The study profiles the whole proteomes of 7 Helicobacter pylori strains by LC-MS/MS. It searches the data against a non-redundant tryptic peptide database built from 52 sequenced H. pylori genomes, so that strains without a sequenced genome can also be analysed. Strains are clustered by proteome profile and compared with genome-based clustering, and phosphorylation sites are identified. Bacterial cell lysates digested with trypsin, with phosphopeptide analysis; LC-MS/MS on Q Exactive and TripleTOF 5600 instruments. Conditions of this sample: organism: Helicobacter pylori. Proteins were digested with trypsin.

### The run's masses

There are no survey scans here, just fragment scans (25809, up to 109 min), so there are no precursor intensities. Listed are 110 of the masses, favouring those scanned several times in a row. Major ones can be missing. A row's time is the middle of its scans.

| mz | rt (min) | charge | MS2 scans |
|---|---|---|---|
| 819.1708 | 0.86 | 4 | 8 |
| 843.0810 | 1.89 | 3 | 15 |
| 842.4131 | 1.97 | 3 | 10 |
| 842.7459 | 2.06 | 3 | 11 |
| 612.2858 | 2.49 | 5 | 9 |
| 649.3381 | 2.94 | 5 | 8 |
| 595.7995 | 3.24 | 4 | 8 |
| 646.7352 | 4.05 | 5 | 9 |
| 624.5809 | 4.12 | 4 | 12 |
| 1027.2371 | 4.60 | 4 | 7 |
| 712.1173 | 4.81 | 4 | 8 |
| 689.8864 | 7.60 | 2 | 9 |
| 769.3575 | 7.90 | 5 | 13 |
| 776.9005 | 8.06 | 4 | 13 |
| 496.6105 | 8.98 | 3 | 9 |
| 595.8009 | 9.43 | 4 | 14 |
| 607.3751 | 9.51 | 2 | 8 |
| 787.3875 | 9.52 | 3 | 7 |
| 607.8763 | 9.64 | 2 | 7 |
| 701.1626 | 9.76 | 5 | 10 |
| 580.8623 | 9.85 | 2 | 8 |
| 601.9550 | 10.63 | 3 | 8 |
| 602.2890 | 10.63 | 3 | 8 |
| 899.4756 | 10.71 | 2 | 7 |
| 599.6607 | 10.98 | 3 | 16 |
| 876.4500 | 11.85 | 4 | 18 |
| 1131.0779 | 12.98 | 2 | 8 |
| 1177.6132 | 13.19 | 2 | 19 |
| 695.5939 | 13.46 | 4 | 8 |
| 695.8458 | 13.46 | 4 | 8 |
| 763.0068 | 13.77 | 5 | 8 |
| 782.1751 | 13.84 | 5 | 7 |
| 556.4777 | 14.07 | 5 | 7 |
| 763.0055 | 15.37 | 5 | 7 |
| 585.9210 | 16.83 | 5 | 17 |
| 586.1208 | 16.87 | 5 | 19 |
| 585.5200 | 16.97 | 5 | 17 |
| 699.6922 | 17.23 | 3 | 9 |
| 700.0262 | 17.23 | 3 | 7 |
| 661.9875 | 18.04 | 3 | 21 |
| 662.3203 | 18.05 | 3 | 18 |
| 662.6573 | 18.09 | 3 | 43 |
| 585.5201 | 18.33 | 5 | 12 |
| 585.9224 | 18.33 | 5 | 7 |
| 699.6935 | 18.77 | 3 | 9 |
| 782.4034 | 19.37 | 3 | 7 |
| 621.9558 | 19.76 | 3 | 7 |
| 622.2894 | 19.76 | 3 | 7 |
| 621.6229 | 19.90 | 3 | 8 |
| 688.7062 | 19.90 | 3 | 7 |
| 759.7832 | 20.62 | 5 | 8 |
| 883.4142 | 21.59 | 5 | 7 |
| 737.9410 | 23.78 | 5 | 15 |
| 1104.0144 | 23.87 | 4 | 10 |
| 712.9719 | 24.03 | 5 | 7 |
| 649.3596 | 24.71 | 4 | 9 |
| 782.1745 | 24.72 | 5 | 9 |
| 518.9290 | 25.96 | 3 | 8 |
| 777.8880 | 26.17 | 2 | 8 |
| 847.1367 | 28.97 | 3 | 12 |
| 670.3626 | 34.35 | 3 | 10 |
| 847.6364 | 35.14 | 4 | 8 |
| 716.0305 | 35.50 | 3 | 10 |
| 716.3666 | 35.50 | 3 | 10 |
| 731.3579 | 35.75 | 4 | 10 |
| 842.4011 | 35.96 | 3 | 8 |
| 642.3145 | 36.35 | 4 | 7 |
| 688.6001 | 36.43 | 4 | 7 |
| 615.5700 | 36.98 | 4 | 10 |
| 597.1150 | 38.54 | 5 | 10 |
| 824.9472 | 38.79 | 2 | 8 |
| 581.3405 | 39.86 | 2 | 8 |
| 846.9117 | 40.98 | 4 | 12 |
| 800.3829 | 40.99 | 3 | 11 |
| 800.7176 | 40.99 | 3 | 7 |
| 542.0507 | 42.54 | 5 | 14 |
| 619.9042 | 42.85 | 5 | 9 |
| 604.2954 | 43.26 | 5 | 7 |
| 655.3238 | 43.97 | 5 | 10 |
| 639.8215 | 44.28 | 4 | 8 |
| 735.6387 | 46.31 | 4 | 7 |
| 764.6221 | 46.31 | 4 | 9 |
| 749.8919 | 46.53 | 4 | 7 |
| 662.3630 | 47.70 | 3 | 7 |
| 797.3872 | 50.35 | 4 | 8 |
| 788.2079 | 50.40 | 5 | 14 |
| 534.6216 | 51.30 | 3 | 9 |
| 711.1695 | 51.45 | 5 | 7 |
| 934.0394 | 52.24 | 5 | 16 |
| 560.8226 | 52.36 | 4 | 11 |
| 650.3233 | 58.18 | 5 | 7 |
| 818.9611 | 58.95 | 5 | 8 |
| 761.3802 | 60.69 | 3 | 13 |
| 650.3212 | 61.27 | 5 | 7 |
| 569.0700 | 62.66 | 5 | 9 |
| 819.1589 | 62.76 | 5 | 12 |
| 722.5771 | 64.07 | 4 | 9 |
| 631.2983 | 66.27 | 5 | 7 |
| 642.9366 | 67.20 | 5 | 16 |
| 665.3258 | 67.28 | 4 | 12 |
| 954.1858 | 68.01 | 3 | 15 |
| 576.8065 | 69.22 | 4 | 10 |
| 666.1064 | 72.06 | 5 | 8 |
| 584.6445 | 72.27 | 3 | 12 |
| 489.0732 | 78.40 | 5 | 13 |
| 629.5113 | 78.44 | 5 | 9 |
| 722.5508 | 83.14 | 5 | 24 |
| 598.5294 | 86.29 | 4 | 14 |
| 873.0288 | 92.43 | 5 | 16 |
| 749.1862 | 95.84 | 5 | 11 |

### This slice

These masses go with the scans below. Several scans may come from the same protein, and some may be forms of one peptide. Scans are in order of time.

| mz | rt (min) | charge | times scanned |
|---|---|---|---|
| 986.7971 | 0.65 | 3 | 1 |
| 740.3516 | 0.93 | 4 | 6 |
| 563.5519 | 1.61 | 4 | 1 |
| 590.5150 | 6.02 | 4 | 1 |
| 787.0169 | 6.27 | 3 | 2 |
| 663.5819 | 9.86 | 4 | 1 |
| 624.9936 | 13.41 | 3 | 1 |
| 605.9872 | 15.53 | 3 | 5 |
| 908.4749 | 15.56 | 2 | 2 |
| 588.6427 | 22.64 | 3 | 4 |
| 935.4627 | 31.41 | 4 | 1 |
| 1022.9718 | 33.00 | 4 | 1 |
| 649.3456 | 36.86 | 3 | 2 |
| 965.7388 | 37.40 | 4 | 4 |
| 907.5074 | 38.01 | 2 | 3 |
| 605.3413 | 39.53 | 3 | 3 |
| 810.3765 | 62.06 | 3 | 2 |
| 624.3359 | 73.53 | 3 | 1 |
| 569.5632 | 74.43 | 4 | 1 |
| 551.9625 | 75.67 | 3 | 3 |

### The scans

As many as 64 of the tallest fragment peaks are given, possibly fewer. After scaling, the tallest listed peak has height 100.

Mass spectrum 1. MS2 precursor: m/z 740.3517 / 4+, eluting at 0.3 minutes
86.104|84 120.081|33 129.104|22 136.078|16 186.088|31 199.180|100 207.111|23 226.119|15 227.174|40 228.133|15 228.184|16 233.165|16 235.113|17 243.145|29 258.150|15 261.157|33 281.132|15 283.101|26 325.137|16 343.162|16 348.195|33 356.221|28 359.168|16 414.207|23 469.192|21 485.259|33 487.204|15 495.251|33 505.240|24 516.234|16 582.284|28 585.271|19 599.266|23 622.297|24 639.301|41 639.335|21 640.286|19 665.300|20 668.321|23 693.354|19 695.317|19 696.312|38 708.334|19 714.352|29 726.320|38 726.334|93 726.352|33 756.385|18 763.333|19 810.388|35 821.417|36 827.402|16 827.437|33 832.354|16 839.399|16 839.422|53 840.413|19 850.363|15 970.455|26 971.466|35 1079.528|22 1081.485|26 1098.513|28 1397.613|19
Labelled peaks: a2 = 199.18, y7 = 726.33, y8 = 839.42, y6 = 639.30, b2 = 227.17, y8-H2O = 821.42, b7-NH3 = 810.39, y4 = 495.25, Imm-F = 120.08, y2 = 261.16, b4 = 485.26, y2-H2O = 243.15, y5 = 582.28, y10 = 1098.51, b3 = 356.22, y9 = 970.46, y10-NH3 = 1081.49, y13 = 1397.61, y7-H2O = 708.33, b7 = 827.40
Candidates:
* LLEELDNIANTTSFNGQQMLSGSFSNK	0.90
Protein: Flagellin B (flaB, Q07911)

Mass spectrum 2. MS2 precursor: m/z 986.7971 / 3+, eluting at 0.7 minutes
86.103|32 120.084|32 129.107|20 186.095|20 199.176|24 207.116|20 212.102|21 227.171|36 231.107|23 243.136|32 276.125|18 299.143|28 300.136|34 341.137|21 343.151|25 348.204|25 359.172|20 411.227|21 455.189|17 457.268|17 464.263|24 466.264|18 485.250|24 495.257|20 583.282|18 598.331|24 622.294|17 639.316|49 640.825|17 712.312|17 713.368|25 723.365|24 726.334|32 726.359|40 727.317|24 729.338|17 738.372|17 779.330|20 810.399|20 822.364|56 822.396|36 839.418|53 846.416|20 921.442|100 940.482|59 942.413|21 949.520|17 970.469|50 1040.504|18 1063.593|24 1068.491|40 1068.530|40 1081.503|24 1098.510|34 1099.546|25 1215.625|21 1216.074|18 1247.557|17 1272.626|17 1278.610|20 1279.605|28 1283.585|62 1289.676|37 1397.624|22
Same neutral mass as scan 1, at another charge and at about the same time. Recurring here: scan 1's b4, y4, y6, y7, y8, y9, y10 and y13.
Labelled peaks: y12 = 1283.59, b8 = 940.48, y8 = 839.42, y9 = 970.47, y6 = 639.32, b2 = 227.17, y8-NH3 = 822.40, y10 = 1098.51, y7 = 726.33, b6 = 713.37, y10-NH3 = 1081.50, a2 = 199.18, b4 = 485.25, b5 = 598.33, y13 = 1397.62, b7-NH3 = 810.40, y4 = 495.26, y6-NH3 = 622.29
Candidates:
* LLEELDNIANTTSFNGQQMLSGSFSNK	0.90
Protein: Flagellin B (flaB, Q07911)

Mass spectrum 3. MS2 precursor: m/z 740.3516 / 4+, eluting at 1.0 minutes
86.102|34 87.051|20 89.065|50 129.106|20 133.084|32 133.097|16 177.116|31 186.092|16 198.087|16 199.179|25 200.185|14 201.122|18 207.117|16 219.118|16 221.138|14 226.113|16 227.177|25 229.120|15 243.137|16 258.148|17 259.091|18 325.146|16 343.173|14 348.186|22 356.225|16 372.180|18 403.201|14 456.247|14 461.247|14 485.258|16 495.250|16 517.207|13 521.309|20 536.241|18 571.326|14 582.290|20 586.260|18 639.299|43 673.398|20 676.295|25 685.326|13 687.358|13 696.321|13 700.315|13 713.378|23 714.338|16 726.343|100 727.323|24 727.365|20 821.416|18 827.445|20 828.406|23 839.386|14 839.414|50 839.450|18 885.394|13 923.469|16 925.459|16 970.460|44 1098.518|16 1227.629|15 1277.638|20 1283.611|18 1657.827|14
Same precursor as scan 1. The peaks in common include scan 1's b4, y4, y5, y6, y7, y8, y9 and y10.
Labelled peaks: y7 = 726.34, y8 = 839.41, y9 = 970.46, y6 = 639.30, b2 = 227.18, a2 = 199.18, b6 = 713.38, y3 = 348.19, y5 = 582.29, y12 = 1283.61, y8-H2O = 821.42, b8-NH3 = 923.47, y10 = 1098.52, y4 = 495.25, b3 = 356.23, b4 = 485.26, b15-H2O = 1657.83
Candidates:
* LLEELDNIANTTSFNGQQMLSGSFSNK	0.99
Protein: Flagellin B (flaB, Q07911)

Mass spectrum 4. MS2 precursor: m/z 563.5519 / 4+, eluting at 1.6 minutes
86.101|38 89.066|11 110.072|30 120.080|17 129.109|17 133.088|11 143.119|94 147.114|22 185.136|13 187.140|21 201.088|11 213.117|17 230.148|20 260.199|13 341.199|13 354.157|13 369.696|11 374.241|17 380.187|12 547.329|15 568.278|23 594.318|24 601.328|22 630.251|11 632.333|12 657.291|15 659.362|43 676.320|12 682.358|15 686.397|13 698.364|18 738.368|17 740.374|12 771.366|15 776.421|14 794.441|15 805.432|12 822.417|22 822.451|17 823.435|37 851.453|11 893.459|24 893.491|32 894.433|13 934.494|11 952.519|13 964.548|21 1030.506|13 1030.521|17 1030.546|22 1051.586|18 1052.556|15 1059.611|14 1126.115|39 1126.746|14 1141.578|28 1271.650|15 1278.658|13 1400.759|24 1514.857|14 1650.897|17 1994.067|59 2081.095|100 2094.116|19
Labelled peaks: y19 = 2081.10, a1 = 143.12, y18 = 1994.07, y6 = 659.36, prec(2+) = 1126.12, Imm-H = 110.07, y8 = 893.46, y13 = 1400.76, y1 = 147.11, b5 = 601.33, b8 = 964.55, a2 = 230.15, b9 = 1051.59, y15 = 1650.90, y7 = 822.45, y3 = 374.24, y9 = 1030.52, b6 = 738.37, y2 = 260.20, b7 = 851.45, b6(2+) = 369.70
Candidates:
* [Carbamidomethyl]-ISTIEHLLSAVHAYGIDNLK	0.65
* ISTIEH[Carbamidomethyl]LLSAVHAYGIDNLK	0.15
* ISTIE[Carbamidomethyl]HLLSAVHAYGIDNLK	0.05
* anything else	0.15
Too few site-determining ions to place the modification firmly.
Protein: UDP-3-O-acyl-N-acetylglucosamine deacetylase (lpxC, Q9ZM50)

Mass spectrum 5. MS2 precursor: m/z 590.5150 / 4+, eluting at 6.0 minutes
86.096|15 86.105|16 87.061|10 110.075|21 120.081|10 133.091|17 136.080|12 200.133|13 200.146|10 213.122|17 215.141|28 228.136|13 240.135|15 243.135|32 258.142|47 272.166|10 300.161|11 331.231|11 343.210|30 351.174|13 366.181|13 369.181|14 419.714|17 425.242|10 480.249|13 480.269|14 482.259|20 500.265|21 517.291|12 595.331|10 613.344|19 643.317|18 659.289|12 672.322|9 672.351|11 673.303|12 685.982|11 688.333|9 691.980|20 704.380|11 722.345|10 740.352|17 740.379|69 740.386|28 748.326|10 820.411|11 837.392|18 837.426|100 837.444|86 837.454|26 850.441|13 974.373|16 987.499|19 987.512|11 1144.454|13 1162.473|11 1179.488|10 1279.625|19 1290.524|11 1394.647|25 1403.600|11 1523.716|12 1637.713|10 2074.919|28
Labelled peaks: a2 = 258.14, y11 = 1394.65, y5-NH3 = 500.27, y17(3+) = 691.98, y8 = 987.50, y10 = 1279.63, Imm-L/I = 86.10, y7 = 850.44, y5 = 517.29, y3 = 331.23, b6 = 722.35, Imm-F = 120.08, y13 = 1637.71
Candidates:
* [Carbamidomethyl]-DLVHEANEDYEHFWGELAK	0.15
* DLVH[Carbamidomethyl]EANEDYEHFWGELAK	0.15
* anything else	0.70
Too few site-determining ions to place the modification firmly.
Protein: Acetyl-coenzyme A synthetase (acsA, A0AAX0RJ35), if the peptide is right

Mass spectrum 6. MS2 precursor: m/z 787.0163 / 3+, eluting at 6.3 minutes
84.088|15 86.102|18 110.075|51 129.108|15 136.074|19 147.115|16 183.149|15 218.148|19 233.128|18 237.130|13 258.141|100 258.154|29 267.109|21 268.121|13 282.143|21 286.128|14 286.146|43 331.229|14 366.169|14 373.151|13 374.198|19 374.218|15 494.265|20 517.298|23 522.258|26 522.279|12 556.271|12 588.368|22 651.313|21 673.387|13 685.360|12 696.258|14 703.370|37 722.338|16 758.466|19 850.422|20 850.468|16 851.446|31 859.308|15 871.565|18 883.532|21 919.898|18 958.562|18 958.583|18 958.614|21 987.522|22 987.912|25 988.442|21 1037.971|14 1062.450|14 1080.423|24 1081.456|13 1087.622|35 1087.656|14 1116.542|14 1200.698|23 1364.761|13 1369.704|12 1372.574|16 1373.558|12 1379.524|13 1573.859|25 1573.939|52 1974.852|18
Labelled peaks: y6 = 703.37, b4 = 522.26, y5 = 517.30, y8 = 987.52, b5 = 651.31, y8(2+) = 494.27, Imm-Y = 136.07, y2 = 218.15, b11 = 1372.57, b6 = 722.34, y1 = 147.12, b9-H2O = 1062.45, y9 = 1116.54, y3 = 331.23, int(WGE) = 373.15, y6-H2O = 685.36
Candidates:
* DLVH[Carbamidomethyl]EANEDYEHFWGELAK	0.35
* [Carbamidomethyl]-DLVHEANEDYEHFWGELAK	0.30
* D[Carbamidomethyl]LVHEANEDYEHFWGELAK	0.05
* anything else	0.30
Too few site-determining ions to place the modification firmly.
Protein: Acetyl-coenzyme A synthetase (acsA, A0AAX0RJ35), if the peptide is right

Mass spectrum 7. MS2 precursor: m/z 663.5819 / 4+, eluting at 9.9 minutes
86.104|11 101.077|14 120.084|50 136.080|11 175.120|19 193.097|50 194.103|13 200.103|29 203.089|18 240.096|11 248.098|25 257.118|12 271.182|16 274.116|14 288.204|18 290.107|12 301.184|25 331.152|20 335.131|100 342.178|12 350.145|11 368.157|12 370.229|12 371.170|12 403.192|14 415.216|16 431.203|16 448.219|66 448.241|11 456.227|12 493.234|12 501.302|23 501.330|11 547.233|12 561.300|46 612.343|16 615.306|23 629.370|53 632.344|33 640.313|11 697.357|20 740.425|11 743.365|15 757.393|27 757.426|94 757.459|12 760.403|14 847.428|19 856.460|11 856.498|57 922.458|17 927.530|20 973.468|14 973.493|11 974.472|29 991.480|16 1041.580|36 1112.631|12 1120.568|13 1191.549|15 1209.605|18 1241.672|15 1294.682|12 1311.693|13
Labelled peaks: b2 = 335.13, y6 = 757.43, b3 = 448.22, y7 = 856.50, y5 = 629.37, a1 = 193.10, b4 = 561.30, y9 = 1041.58, b5 = 632.34, b9-NH3 = 974.47, int(AQ) = 200.10, y14(2+) = 757.39, b5-NH3 = 615.31, y8 = 927.53, b7 = 847.43, y1 = 175.12, b11 = 1209.61, y2 = 288.20, b9 = 991.48, y5-NH3 = 612.34, b6-NH3 = 743.37, b9-H2O = 973.47, b6 = 760.40, a1 iso1 = 194.10, y12 = 1311.69, y12-NH3 = 1294.68, int(QNV) = 342.18, y10 = 1112.63
Candidates:
* [Carbamidomethyl]-YNILAQSGSFAMAQANAVQQNVLR	0.75
* anything else	0.25
Protein: Flagellin B (flaB, Q07911), if the peptide is right

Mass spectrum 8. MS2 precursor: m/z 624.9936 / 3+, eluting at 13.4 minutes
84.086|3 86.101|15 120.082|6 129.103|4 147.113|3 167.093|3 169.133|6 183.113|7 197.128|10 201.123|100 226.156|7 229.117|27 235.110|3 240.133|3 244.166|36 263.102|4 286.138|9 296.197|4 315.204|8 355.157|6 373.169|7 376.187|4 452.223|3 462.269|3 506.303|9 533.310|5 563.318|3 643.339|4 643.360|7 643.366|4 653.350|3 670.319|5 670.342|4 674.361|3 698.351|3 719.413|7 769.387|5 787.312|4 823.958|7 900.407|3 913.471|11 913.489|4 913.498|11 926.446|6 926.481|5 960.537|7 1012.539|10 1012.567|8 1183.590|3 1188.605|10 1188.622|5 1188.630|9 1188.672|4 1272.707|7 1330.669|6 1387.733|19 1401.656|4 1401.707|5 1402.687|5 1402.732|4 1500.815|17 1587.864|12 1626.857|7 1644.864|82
Labelled peaks: a2 = 201.12, y15 = 1644.86, y2 = 244.17, b2 = 229.12, y12 = 1387.73, y13 = 1500.82, y14 = 1587.86, b3 = 286.14, y9 = 1012.57, y3 = 315.20, y2-H2O = 226.16, y11 = 1272.71, y7 = 719.41, b4 = 373.17, y15-H2O = 1626.86, b4-H2O = 355.16, Imm-F = 120.08, y5 = 533.31, int(DF) = 263.10, int(LDF) = 376.19, y1-H2O = 129.10, y8 = 913.49, y4 = 462.27, y10(2+) = 563.32, y1 = 147.11, int(H[Carbamidomethyl]SVA) = 452.22
Candidates:
* DLGSLDFIVH[Carbamidomethyl]SVAFAPK	0.90
Protein: Enoyl-[acyl-carrier-protein] reductase [NADH] FabI (fabI, O24990)

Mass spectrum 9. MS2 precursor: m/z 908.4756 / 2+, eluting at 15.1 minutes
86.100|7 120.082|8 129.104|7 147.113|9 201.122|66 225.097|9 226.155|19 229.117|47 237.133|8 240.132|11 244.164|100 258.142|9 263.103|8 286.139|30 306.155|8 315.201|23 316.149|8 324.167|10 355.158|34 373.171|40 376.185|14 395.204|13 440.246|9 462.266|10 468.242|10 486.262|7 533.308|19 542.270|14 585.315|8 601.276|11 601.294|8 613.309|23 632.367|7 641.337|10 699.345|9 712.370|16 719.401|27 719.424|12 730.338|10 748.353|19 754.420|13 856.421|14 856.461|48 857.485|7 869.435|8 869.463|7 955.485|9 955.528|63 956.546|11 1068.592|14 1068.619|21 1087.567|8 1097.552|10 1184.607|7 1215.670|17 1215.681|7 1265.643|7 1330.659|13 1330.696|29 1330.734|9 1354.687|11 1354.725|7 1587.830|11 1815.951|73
Against scan 8, the neutral mass is about 57.02 Da lighter. Shared peaks include that scan's b3, b4, y1, y2, y3, y4, y5 and y7. Moved by the same mass: that scan's y8 to 856.46, y9 to 955.53, y11 to 1215.68, y12 to 1330.73, y15 to 1587.83.
Labelled peaks: y2 = 244.16, prec = 1815.95, a2 = 201.12, y9 = 955.53, y8 = 856.46, b2 = 229.12, b4 = 373.17, b4-H2O = 355.16, b3 = 286.14, y7 = 719.40, y3 = 315.20, y10 = 1068.62, y5 = 533.31, y2-H2O = 226.16, b7 = 748.35, int(LDF) = 376.19, int(HSVA) = 395.20, b6 = 601.28, y15 = 1587.83, b13 = 1354.69, y4 = 462.27, b5-H2O = 468.24, b10 = 1097.55, int(VHS) = 324.17, b7-H2O = 730.34, y1 = 147.11, int(HS) = 225.10, y12 = 1330.73, a3 = 258.14, int(VH) = 237.13, int(SLD) = 316.15, Imm-F = 120.08, int(VHS-H2O) = 306.16, int(DF) = 263.10, b12-H2O = 1265.64, b11 = 1184.61, y11 = 1215.68, b5 = 486.26, y6 = 632.37
Candidates:
* DLGSLDFIVHSVAFAPK	0.99
Protein: Enoyl-[acyl-carrier-protein] reductase [NADH] FabI (fabI, O24990)

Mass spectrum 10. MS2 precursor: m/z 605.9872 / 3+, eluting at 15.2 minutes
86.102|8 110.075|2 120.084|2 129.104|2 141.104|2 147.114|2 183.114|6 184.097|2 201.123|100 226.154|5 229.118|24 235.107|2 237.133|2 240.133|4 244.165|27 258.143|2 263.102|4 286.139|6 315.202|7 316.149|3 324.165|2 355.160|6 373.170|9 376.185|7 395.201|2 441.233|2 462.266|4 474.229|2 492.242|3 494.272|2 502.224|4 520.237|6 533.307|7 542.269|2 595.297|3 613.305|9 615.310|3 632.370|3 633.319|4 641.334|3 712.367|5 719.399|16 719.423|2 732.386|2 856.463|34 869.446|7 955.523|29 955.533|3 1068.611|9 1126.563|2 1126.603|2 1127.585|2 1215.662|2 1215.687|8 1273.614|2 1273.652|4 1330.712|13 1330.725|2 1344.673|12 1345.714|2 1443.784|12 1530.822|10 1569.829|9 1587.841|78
Same neutral mass as scan 9, at another charge and at about the same time. The peaks in common include scan 9's y6, y7, y8, y9, y10, y11, y12 and y15.
Labelled peaks: a2 = 201.12, y15 = 1587.84, y8 = 856.46, y2 = 244.17, b2 = 229.12, y7 = 719.40, y12 = 1330.71, y13 = 1443.78, y14 = 1530.82, y10 = 1068.61, y15-H2O = 1569.83, b4 = 373.17, y11 = 1215.69, int(LDF) = 376.19, y3 = 315.20, y5 = 533.31, b3 = 286.14, b4-H2O = 355.16, y2-H2O = 226.15, y4 = 462.27, b12-H2O(2+) = 633.32, int(DF) = 263.10, int(SLD) = 316.15, y6 = 632.37, y9 = 955.53, Imm-F = 120.08, int(DF-CO) = 235.11, int(VHS) = 324.17, a3 = 258.14, int(HSVA) = 395.20, y1 = 147.11, int(VH) = 237.13
Candidates:
* DLGSLDFIVHSVAFAPK	0.99
Protein: Enoyl-[acyl-carrier-protein] reductase [NADH] FabI (fabI, O24990)

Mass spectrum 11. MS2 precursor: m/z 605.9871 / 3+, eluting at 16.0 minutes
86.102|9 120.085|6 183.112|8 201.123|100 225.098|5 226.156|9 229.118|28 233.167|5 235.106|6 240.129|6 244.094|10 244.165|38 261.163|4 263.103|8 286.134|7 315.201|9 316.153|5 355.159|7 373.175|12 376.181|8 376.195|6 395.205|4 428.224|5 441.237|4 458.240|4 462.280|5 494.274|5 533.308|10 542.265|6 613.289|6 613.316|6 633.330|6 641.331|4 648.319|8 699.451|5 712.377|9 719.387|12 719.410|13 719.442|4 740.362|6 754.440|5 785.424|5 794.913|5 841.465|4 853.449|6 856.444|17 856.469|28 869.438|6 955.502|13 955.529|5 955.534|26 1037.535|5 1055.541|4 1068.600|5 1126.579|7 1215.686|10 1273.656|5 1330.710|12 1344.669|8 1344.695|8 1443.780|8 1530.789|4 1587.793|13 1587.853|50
Same precursor as scan 10. The peaks in common include scan 10's y5, y7, y8, y9, y11, y12, y13 and y15.
Labelled peaks: a2 = 201.12, y15 = 1587.85, y2 = 244.17, b2 = 229.12, y8 = 856.47, y9 = 955.53, y7 = 719.41, b4 = 373.18, y12 = 1330.71, y5 = 533.31, y11 = 1215.69, y3 = 315.20, y2-H2O = 226.16, int(DF) = 263.10, y13 = 1443.78, b4-H2O = 355.16, int(DF-CO) = 235.11, b12-H2O(2+) = 633.33, y15-H2O(2+) = 785.42, int(HS) = 225.10, int(HSVA) = 395.21
Candidates:
* DLGSLDFIVHSVAFAPK	0.99
Protein: Enoyl-[acyl-carrier-protein] reductase [NADH] FabI (fabI, O24990)

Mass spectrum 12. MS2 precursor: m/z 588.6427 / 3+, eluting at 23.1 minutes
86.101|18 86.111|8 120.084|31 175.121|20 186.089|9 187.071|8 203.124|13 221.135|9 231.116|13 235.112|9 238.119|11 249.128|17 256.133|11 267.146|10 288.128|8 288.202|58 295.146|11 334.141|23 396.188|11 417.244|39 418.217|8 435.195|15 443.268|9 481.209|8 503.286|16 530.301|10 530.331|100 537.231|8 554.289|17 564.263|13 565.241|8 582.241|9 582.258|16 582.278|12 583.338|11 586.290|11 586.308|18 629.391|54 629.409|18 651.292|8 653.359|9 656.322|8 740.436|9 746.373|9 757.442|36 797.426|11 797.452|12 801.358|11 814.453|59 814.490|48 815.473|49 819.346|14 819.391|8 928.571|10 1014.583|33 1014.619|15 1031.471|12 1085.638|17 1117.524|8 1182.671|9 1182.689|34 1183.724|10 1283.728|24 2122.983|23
Labelled peaks: y4 = 530.33, y2 = 288.20, y5 = 629.39, y7 = 814.49, y3 = 417.24, y6 = 757.44, y11 = 1182.69, y9 = 1014.58, y12 = 1283.73, b3 = 334.14, y1 = 175.12, y10 = 1085.64, b5 = 582.26, y7-NH3 = 797.45, y11-NH3(2+) = 583.34, int(FF) = 295.15, y6-NH3 = 740.44, int(GQ) = 186.09, b2 = 187.07, b4 = 481.21, b11-H2O = 1117.52
Candidates:
* ADFFTPASLGQVLEIR	0.99
Protein: Acyl-CoA thioesterase YbgC (ybgC, P94842)

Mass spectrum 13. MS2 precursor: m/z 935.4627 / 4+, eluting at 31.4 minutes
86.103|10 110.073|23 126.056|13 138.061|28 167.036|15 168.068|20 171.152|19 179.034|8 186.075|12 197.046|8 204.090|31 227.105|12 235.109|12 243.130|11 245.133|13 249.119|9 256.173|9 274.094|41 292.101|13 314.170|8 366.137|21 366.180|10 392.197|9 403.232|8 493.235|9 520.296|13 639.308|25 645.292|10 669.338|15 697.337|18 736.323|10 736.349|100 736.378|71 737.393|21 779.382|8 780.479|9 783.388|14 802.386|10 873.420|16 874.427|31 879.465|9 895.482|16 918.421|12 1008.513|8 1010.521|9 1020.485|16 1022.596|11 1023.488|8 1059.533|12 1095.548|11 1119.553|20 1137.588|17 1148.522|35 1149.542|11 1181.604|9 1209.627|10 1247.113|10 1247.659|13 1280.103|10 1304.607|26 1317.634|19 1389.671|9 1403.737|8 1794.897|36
Labelled peaks: y6 = 736.35, y15 = 1794.90, y5 = 639.31, Imm-H = 110.07, a2 = 171.15, b11 = 1137.59, y7 = 873.42, y8 = 1020.49, b9 = 895.48, b22-NH3(2+) = 1209.63, y4-NH3 = 493.24, int(PFF) = 392.20, b21(3+) = 779.38, int(IEA) = 314.17, b4 = 403.23
Candidates:
* VVGFGANHLIEAIELEDHPFFVGVQFHPEFTSR	0.90
Protein: CTP synthase (pyrG, Q9ZM99)

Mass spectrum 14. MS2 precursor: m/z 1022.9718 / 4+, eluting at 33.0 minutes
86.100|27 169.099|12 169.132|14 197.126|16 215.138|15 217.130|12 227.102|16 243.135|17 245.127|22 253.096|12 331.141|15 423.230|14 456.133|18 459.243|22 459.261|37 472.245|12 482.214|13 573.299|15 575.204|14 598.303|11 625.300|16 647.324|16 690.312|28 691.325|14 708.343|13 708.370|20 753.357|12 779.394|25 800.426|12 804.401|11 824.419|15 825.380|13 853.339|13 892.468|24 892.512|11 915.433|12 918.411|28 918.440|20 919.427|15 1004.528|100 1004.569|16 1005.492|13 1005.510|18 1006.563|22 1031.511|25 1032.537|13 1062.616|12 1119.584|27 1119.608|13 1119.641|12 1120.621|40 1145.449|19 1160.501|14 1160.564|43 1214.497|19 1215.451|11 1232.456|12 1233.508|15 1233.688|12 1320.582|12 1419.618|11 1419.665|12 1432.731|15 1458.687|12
Labelled peaks: y9 = 1004.53, b10-H2O = 1214.50, b2 = 243.14, y6 = 647.32, a2 = 215.14, y13 = 1432.73, y13-NH3(2+) = 708.34, b4 = 472.25, b23-NH3(2+) = 1320.58
Candidates:
* LETQEDHYESIEDIPEPVMAQAMGEELPFLNESVAK	0.60
* anything else	0.40
Protein: Poly E-rich protein (F7218_01085, A0A7K1NYI8), if the peptide is right

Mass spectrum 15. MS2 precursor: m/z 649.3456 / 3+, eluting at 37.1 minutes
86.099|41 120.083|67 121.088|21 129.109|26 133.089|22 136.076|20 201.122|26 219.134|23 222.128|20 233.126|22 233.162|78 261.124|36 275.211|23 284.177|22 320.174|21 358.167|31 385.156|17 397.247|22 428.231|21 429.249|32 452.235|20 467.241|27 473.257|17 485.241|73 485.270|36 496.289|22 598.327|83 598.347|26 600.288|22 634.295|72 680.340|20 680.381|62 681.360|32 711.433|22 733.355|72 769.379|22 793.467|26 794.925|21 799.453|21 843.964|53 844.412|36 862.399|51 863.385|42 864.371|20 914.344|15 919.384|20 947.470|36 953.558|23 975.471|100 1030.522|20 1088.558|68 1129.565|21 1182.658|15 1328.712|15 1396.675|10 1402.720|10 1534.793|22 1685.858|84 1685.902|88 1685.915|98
Labelled peaks: y15 = 1685.90, y6 = 598.33, a2 = 233.16, y5 = 485.24, int(PPYFEV) = 733.36, Imm-F = 120.08, Imm-L/I = 86.10, y5-H2O = 467.24, y9 = 953.56, y2 = 284.18, y4 = 428.23, y14(2+) = 794.93, Imm-Y = 136.08, y12 = 1328.71
Candidates:
* FLPPYFEVELLLGGSHK	0.99
Protein: ATP-dependent DNA helicase RecG (recG, A0A3N5DBW1)

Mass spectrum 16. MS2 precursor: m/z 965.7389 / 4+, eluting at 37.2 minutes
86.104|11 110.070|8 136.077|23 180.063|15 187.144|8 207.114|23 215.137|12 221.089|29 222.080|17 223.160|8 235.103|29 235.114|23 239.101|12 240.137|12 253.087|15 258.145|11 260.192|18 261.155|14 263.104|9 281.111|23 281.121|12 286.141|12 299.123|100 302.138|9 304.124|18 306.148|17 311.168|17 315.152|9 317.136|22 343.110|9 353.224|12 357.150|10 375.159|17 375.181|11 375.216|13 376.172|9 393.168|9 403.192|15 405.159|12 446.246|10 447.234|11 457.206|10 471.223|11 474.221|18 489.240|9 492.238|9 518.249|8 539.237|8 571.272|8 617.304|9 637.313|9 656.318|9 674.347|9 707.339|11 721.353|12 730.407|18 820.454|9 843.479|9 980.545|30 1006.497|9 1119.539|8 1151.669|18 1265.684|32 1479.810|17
Labelled peaks: no ion series assigned
Candidates: unknown

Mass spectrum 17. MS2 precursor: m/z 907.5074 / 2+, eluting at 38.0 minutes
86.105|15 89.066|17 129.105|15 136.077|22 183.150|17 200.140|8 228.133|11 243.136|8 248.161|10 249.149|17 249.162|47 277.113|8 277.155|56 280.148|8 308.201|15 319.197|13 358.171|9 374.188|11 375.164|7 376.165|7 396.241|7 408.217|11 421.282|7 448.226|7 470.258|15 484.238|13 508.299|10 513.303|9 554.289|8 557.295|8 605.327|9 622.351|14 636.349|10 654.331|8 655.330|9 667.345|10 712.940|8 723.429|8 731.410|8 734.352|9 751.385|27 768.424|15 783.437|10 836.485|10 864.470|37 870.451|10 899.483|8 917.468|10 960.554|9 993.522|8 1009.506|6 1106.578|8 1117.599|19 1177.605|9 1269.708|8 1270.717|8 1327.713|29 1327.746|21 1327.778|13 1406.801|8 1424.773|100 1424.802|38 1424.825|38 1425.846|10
Labelled peaks: b2 = 277.16, a2 = 249.16, y13 = 1424.80, Imm-Y = 136.08, y12 = 1327.75, y10 = 1117.60, int(LNEI) = 470.26, y3 = 319.20, y2 = 248.16, y8-H2O = 899.48, y13-H2O = 1406.80, int(ILPP) = 421.28
Candidates:
* YILPPLSLNEILEATK	0.90
Protein: YifB family Mg chelatase-like AAA ATPase (F7218_04555, A0A7K1P0C2)

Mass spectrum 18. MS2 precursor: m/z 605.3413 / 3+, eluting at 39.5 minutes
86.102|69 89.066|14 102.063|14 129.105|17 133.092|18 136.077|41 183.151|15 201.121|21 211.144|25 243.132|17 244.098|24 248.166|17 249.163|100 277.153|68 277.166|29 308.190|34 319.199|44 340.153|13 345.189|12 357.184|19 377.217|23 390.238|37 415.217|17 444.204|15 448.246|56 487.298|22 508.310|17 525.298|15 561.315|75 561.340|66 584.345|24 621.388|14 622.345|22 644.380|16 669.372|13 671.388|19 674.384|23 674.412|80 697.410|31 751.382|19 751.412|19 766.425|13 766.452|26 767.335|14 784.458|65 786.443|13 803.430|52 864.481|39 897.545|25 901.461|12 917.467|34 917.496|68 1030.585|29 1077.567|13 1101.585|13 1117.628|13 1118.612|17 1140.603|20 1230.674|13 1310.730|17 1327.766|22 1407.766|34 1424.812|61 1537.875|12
The same neutral mass as scan 17, at another charge, but 2 min later. Shared peaks include that scan's b2, y3, y12 and y13.
Labelled peaks: a2 = 249.16, y6 = 674.41, y5 = 561.32, b2 = 277.15, y8 = 917.50, b7 = 784.46, y13 = 1424.81, y4 = 448.25, y3 = 319.20, Imm-Y = 136.08, b3 = 390.24, y13-NH3 = 1407.77, y9 = 1030.59, b7-H2O = 766.45, int(LP) = 211.14, b8 = 897.55, b5 = 584.35, y12 = 1327.77, b4 = 487.30, int(LEAT) = 415.22, int(PPLSL) = 508.31, y12-NH3 = 1310.73, int(LP-CO) = 183.15, y10 = 1117.63, y11 = 1230.67, y14 = 1537.88
Candidates:
* YILPPLSLNEILEATK	0.99
Protein: YifB family Mg chelatase-like AAA ATPase (F7218_04555, A0A7K1P0C2)

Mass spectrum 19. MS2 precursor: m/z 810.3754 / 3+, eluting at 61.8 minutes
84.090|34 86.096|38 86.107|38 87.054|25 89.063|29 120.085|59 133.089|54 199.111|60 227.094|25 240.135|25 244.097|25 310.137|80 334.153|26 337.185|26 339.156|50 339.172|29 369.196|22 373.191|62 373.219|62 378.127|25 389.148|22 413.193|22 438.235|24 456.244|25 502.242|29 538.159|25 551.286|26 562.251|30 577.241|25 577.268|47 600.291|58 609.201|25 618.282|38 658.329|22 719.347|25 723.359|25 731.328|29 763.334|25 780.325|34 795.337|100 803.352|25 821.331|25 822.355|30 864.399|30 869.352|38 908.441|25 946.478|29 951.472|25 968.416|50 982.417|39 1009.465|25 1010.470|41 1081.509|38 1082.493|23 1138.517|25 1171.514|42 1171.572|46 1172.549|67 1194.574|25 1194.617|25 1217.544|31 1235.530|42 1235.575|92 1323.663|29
Labelled peaks: y7 = 795.34, y11 = 1235.58, b3 = 373.19, b8 = 968.42, y5 = 577.27, y11-CH4SO = 1171.57, y11(2+) = 618.28, Imm-L/I = 86.10, b9 = 1081.51, y11-H2O = 1217.54, y4-H2O = 502.24, y4-CH4SO = 456.24, b7-H2O = 803.35, y9 = 1009.47, y10 = 1138.52, int(DFD) = 378.13, int(C[Carbamidomethyl]DFD) = 538.16, b10 = 1194.57, int(LC[Carbamidomethyl]D) = 389.15
Candidates:
* VLC[Carbamidomethyl]DFDAFLLPETLMSGM[Oxidation]PEK	0.85
* anything else	0.15
Protein: Uncharacterized protein (F7218_05970, A0A7K1P129)

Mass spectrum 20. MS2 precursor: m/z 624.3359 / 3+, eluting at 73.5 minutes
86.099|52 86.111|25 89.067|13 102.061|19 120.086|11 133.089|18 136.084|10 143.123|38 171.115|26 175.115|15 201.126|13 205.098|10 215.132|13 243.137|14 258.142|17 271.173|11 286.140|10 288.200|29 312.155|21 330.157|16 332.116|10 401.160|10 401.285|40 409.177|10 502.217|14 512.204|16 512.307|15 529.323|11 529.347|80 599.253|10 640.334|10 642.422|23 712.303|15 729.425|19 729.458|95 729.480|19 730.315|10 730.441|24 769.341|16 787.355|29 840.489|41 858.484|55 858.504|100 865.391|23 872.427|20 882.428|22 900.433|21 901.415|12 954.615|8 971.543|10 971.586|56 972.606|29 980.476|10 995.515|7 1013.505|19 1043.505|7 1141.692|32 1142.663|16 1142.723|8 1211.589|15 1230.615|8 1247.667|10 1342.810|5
Labelled peaks: y7 = 858.50, y6 = 729.46, y4 = 529.35, y8 = 971.59, Imm-L/I = 86.10, y7-H2O = 840.49, y3 = 401.29, y10 = 1141.69, y2 = 288.20, b8 = 787.36, b2 = 171.12, y5 = 642.42, b9-H2O = 882.43, b9 = 900.43, a9 = 872.43, b10 = 1013.51, a3 = 258.14, b5-H2O = 512.20, b8-H2O = 769.34, b12-H2O = 1211.59, b7-H2O = 712.30, y2-NH3 = 271.17, b3 = 286.14, b4 = 401.16, b7 = 730.32, b10-H2O = 995.52
Candidates:
* GLDDESLGLLESLQILR	0.99
Protein: Uncharacterized protein (RGC53_06040, A0AAW8XIB6)

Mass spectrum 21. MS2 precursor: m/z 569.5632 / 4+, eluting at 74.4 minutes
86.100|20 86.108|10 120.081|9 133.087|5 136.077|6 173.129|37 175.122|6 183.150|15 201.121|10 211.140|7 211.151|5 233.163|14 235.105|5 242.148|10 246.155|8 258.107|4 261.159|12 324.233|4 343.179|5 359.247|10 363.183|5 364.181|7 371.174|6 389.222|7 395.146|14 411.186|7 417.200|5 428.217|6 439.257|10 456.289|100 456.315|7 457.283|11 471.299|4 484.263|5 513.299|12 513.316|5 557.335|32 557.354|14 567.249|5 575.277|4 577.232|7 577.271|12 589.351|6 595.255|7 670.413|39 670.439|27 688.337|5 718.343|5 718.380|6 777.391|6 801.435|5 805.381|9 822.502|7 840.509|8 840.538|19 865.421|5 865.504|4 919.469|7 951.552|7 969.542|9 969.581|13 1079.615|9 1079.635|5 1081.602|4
Labelled peaks: y4 = 456.29, y6 = 670.41, a2 = 173.13, y5 = 557.34, y8 = 840.54, int(LF-CO) = 233.16, y9 = 969.58, int(LF) = 261.16, b2 = 201.12, y4-NH3 = 439.26, int(LQ) = 242.15, y3 = 359.25, b7 = 805.38, y10-H2O = 1079.62, Imm-F = 120.08, y2 = 246.16, b5 = 595.26, y8-H2O = 822.50, y9-H2O = 951.55, b5-H2O = 577.23, b3 = 364.18, y1 = 175.12, a7 = 777.39, Imm-Y = 136.08, int(C[Carbamidomethyl]PI) = 371.17, int(YA) = 235.11, int(QE) = 258.11
Candidates:
* SIYAC[Carbamidomethyl]PILFLQEGILTPIAR	0.99
Protein: CTP synthase (pyrG, Q9ZM99)

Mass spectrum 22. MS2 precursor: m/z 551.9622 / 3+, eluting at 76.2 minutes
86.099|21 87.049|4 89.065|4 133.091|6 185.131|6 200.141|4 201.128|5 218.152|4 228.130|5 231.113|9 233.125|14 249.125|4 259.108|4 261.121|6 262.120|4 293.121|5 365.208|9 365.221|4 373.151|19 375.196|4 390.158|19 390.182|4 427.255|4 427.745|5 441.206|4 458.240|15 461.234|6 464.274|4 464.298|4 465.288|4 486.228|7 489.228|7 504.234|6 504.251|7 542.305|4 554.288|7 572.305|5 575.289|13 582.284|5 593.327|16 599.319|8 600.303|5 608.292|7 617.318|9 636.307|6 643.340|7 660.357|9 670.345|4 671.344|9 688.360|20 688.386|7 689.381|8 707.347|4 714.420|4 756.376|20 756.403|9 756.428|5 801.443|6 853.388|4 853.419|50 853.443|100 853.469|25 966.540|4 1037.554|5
Labelled peaks: y7 = 853.44, b6 = 688.36, b3-H2O = 373.15, y5 = 593.33, y6 = 756.40, b5 = 617.32, b6-NH3 = 671.34, b5-H2O = 599.32, y12(2+) = 689.38, b4-H2O = 486.23, b4 = 504.25, b7 = 801.44, int(PY) = 261.12, y9 = 1037.55, b5-NH3 = 600.30, a2 = 249.13, y2 = 218.15, b2-H2O = 259.11, y8 = 966.54, y3 = 365.22, b6-H2O = 670.35, int(FN) = 262.12
Candidates:
* EFNILALPYEVFAK	0.99
Protein: DUF1882 domain-containing protein (DB721_00815, A0A1A9H603)

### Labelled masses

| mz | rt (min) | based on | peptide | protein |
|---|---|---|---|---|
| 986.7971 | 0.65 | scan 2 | LLEELDNIANTTSFNGQQMLSGSFSNK | flaB |
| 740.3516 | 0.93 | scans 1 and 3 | LLEELDNIANTTSFNGQQMLSGSFSNK | flaB |
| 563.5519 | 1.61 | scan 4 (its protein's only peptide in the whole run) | [Carbamidomethyl]-ISTIEHLLSAVHAYGIDNLK (site uncertain) | lpxC (rests on one peptide) |
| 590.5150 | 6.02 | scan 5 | [Carbamidomethyl]-DLVHEANEDYEHFWGELAK (only a guess) | acsA, if the peptide is right |
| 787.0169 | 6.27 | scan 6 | DLVH[Carbamidomethyl]EANEDYEHFWGELAK (only a guess) | acsA, if the peptide is right |
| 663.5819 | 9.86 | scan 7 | [Carbamidomethyl]-YNILAQSGSFAMAQANAVQQNVLR (uncertain) | flaB, if the peptide is right |
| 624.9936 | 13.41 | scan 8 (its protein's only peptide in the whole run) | DLGSLDFIVH[Carbamidomethyl]SVAFAPK | fabI (rests on one peptide) |
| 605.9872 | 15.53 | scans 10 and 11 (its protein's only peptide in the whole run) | DLGSLDFIVHSVAFAPK | fabI (rests on one peptide) |
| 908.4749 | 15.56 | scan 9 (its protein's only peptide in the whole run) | DLGSLDFIVHSVAFAPK | fabI (rests on one peptide) |
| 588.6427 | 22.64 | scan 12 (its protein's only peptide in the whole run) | ADFFTPASLGQVLEIR | ybgC (rests on one peptide) |
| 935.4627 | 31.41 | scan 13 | VVGFGANHLIEAIELEDHPFFVGVQFHPEFTSR | pyrG |
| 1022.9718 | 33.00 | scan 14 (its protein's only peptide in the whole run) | LETQEDHYESIEDIPEPVMAQAMGEELPFLNESVAK (uncertain) | Poly E-rich protein (A0A7K1NYI8), if the peptide is right (rests on one peptide) |
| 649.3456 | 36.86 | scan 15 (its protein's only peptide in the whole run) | FLPPYFEVELLLGGSHK | recG (rests on one peptide) |
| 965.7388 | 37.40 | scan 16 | unknown | - |
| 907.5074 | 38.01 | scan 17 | YILPPLSLNEILEATK | YifB family Mg chelatase-like AAA ATPase (A0A7K1P0C2) |
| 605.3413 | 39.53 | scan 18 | YILPPLSLNEILEATK | YifB family Mg chelatase-like AAA ATPase (A0A7K1P0C2) |
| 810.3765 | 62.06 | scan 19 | VLC[Carbamidomethyl]DFDAFLLPETLMSGM[Oxidation]PEK | Uncharacterized protein (A0A7K1P129) |
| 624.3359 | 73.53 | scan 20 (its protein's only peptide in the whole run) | GLDDESLGLLESLQILR | Uncharacterized protein (A0AAW8XIB6) (rests on one peptide) |
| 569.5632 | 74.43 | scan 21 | SIYAC[Carbamidomethyl]PILFLQEGILTPIAR | pyrG |
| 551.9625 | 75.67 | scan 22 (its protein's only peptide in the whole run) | EFNILALPYEVFAK | DUF1882 domain-containing protein (A0A1A9H603) (rests on one peptide) |

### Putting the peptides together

- Scans 13 and 21: 2 peptides of CTP synthase (pyrG, Q9ZM99). These scans cover residues 244-263 and 487-519 of its 538 residues.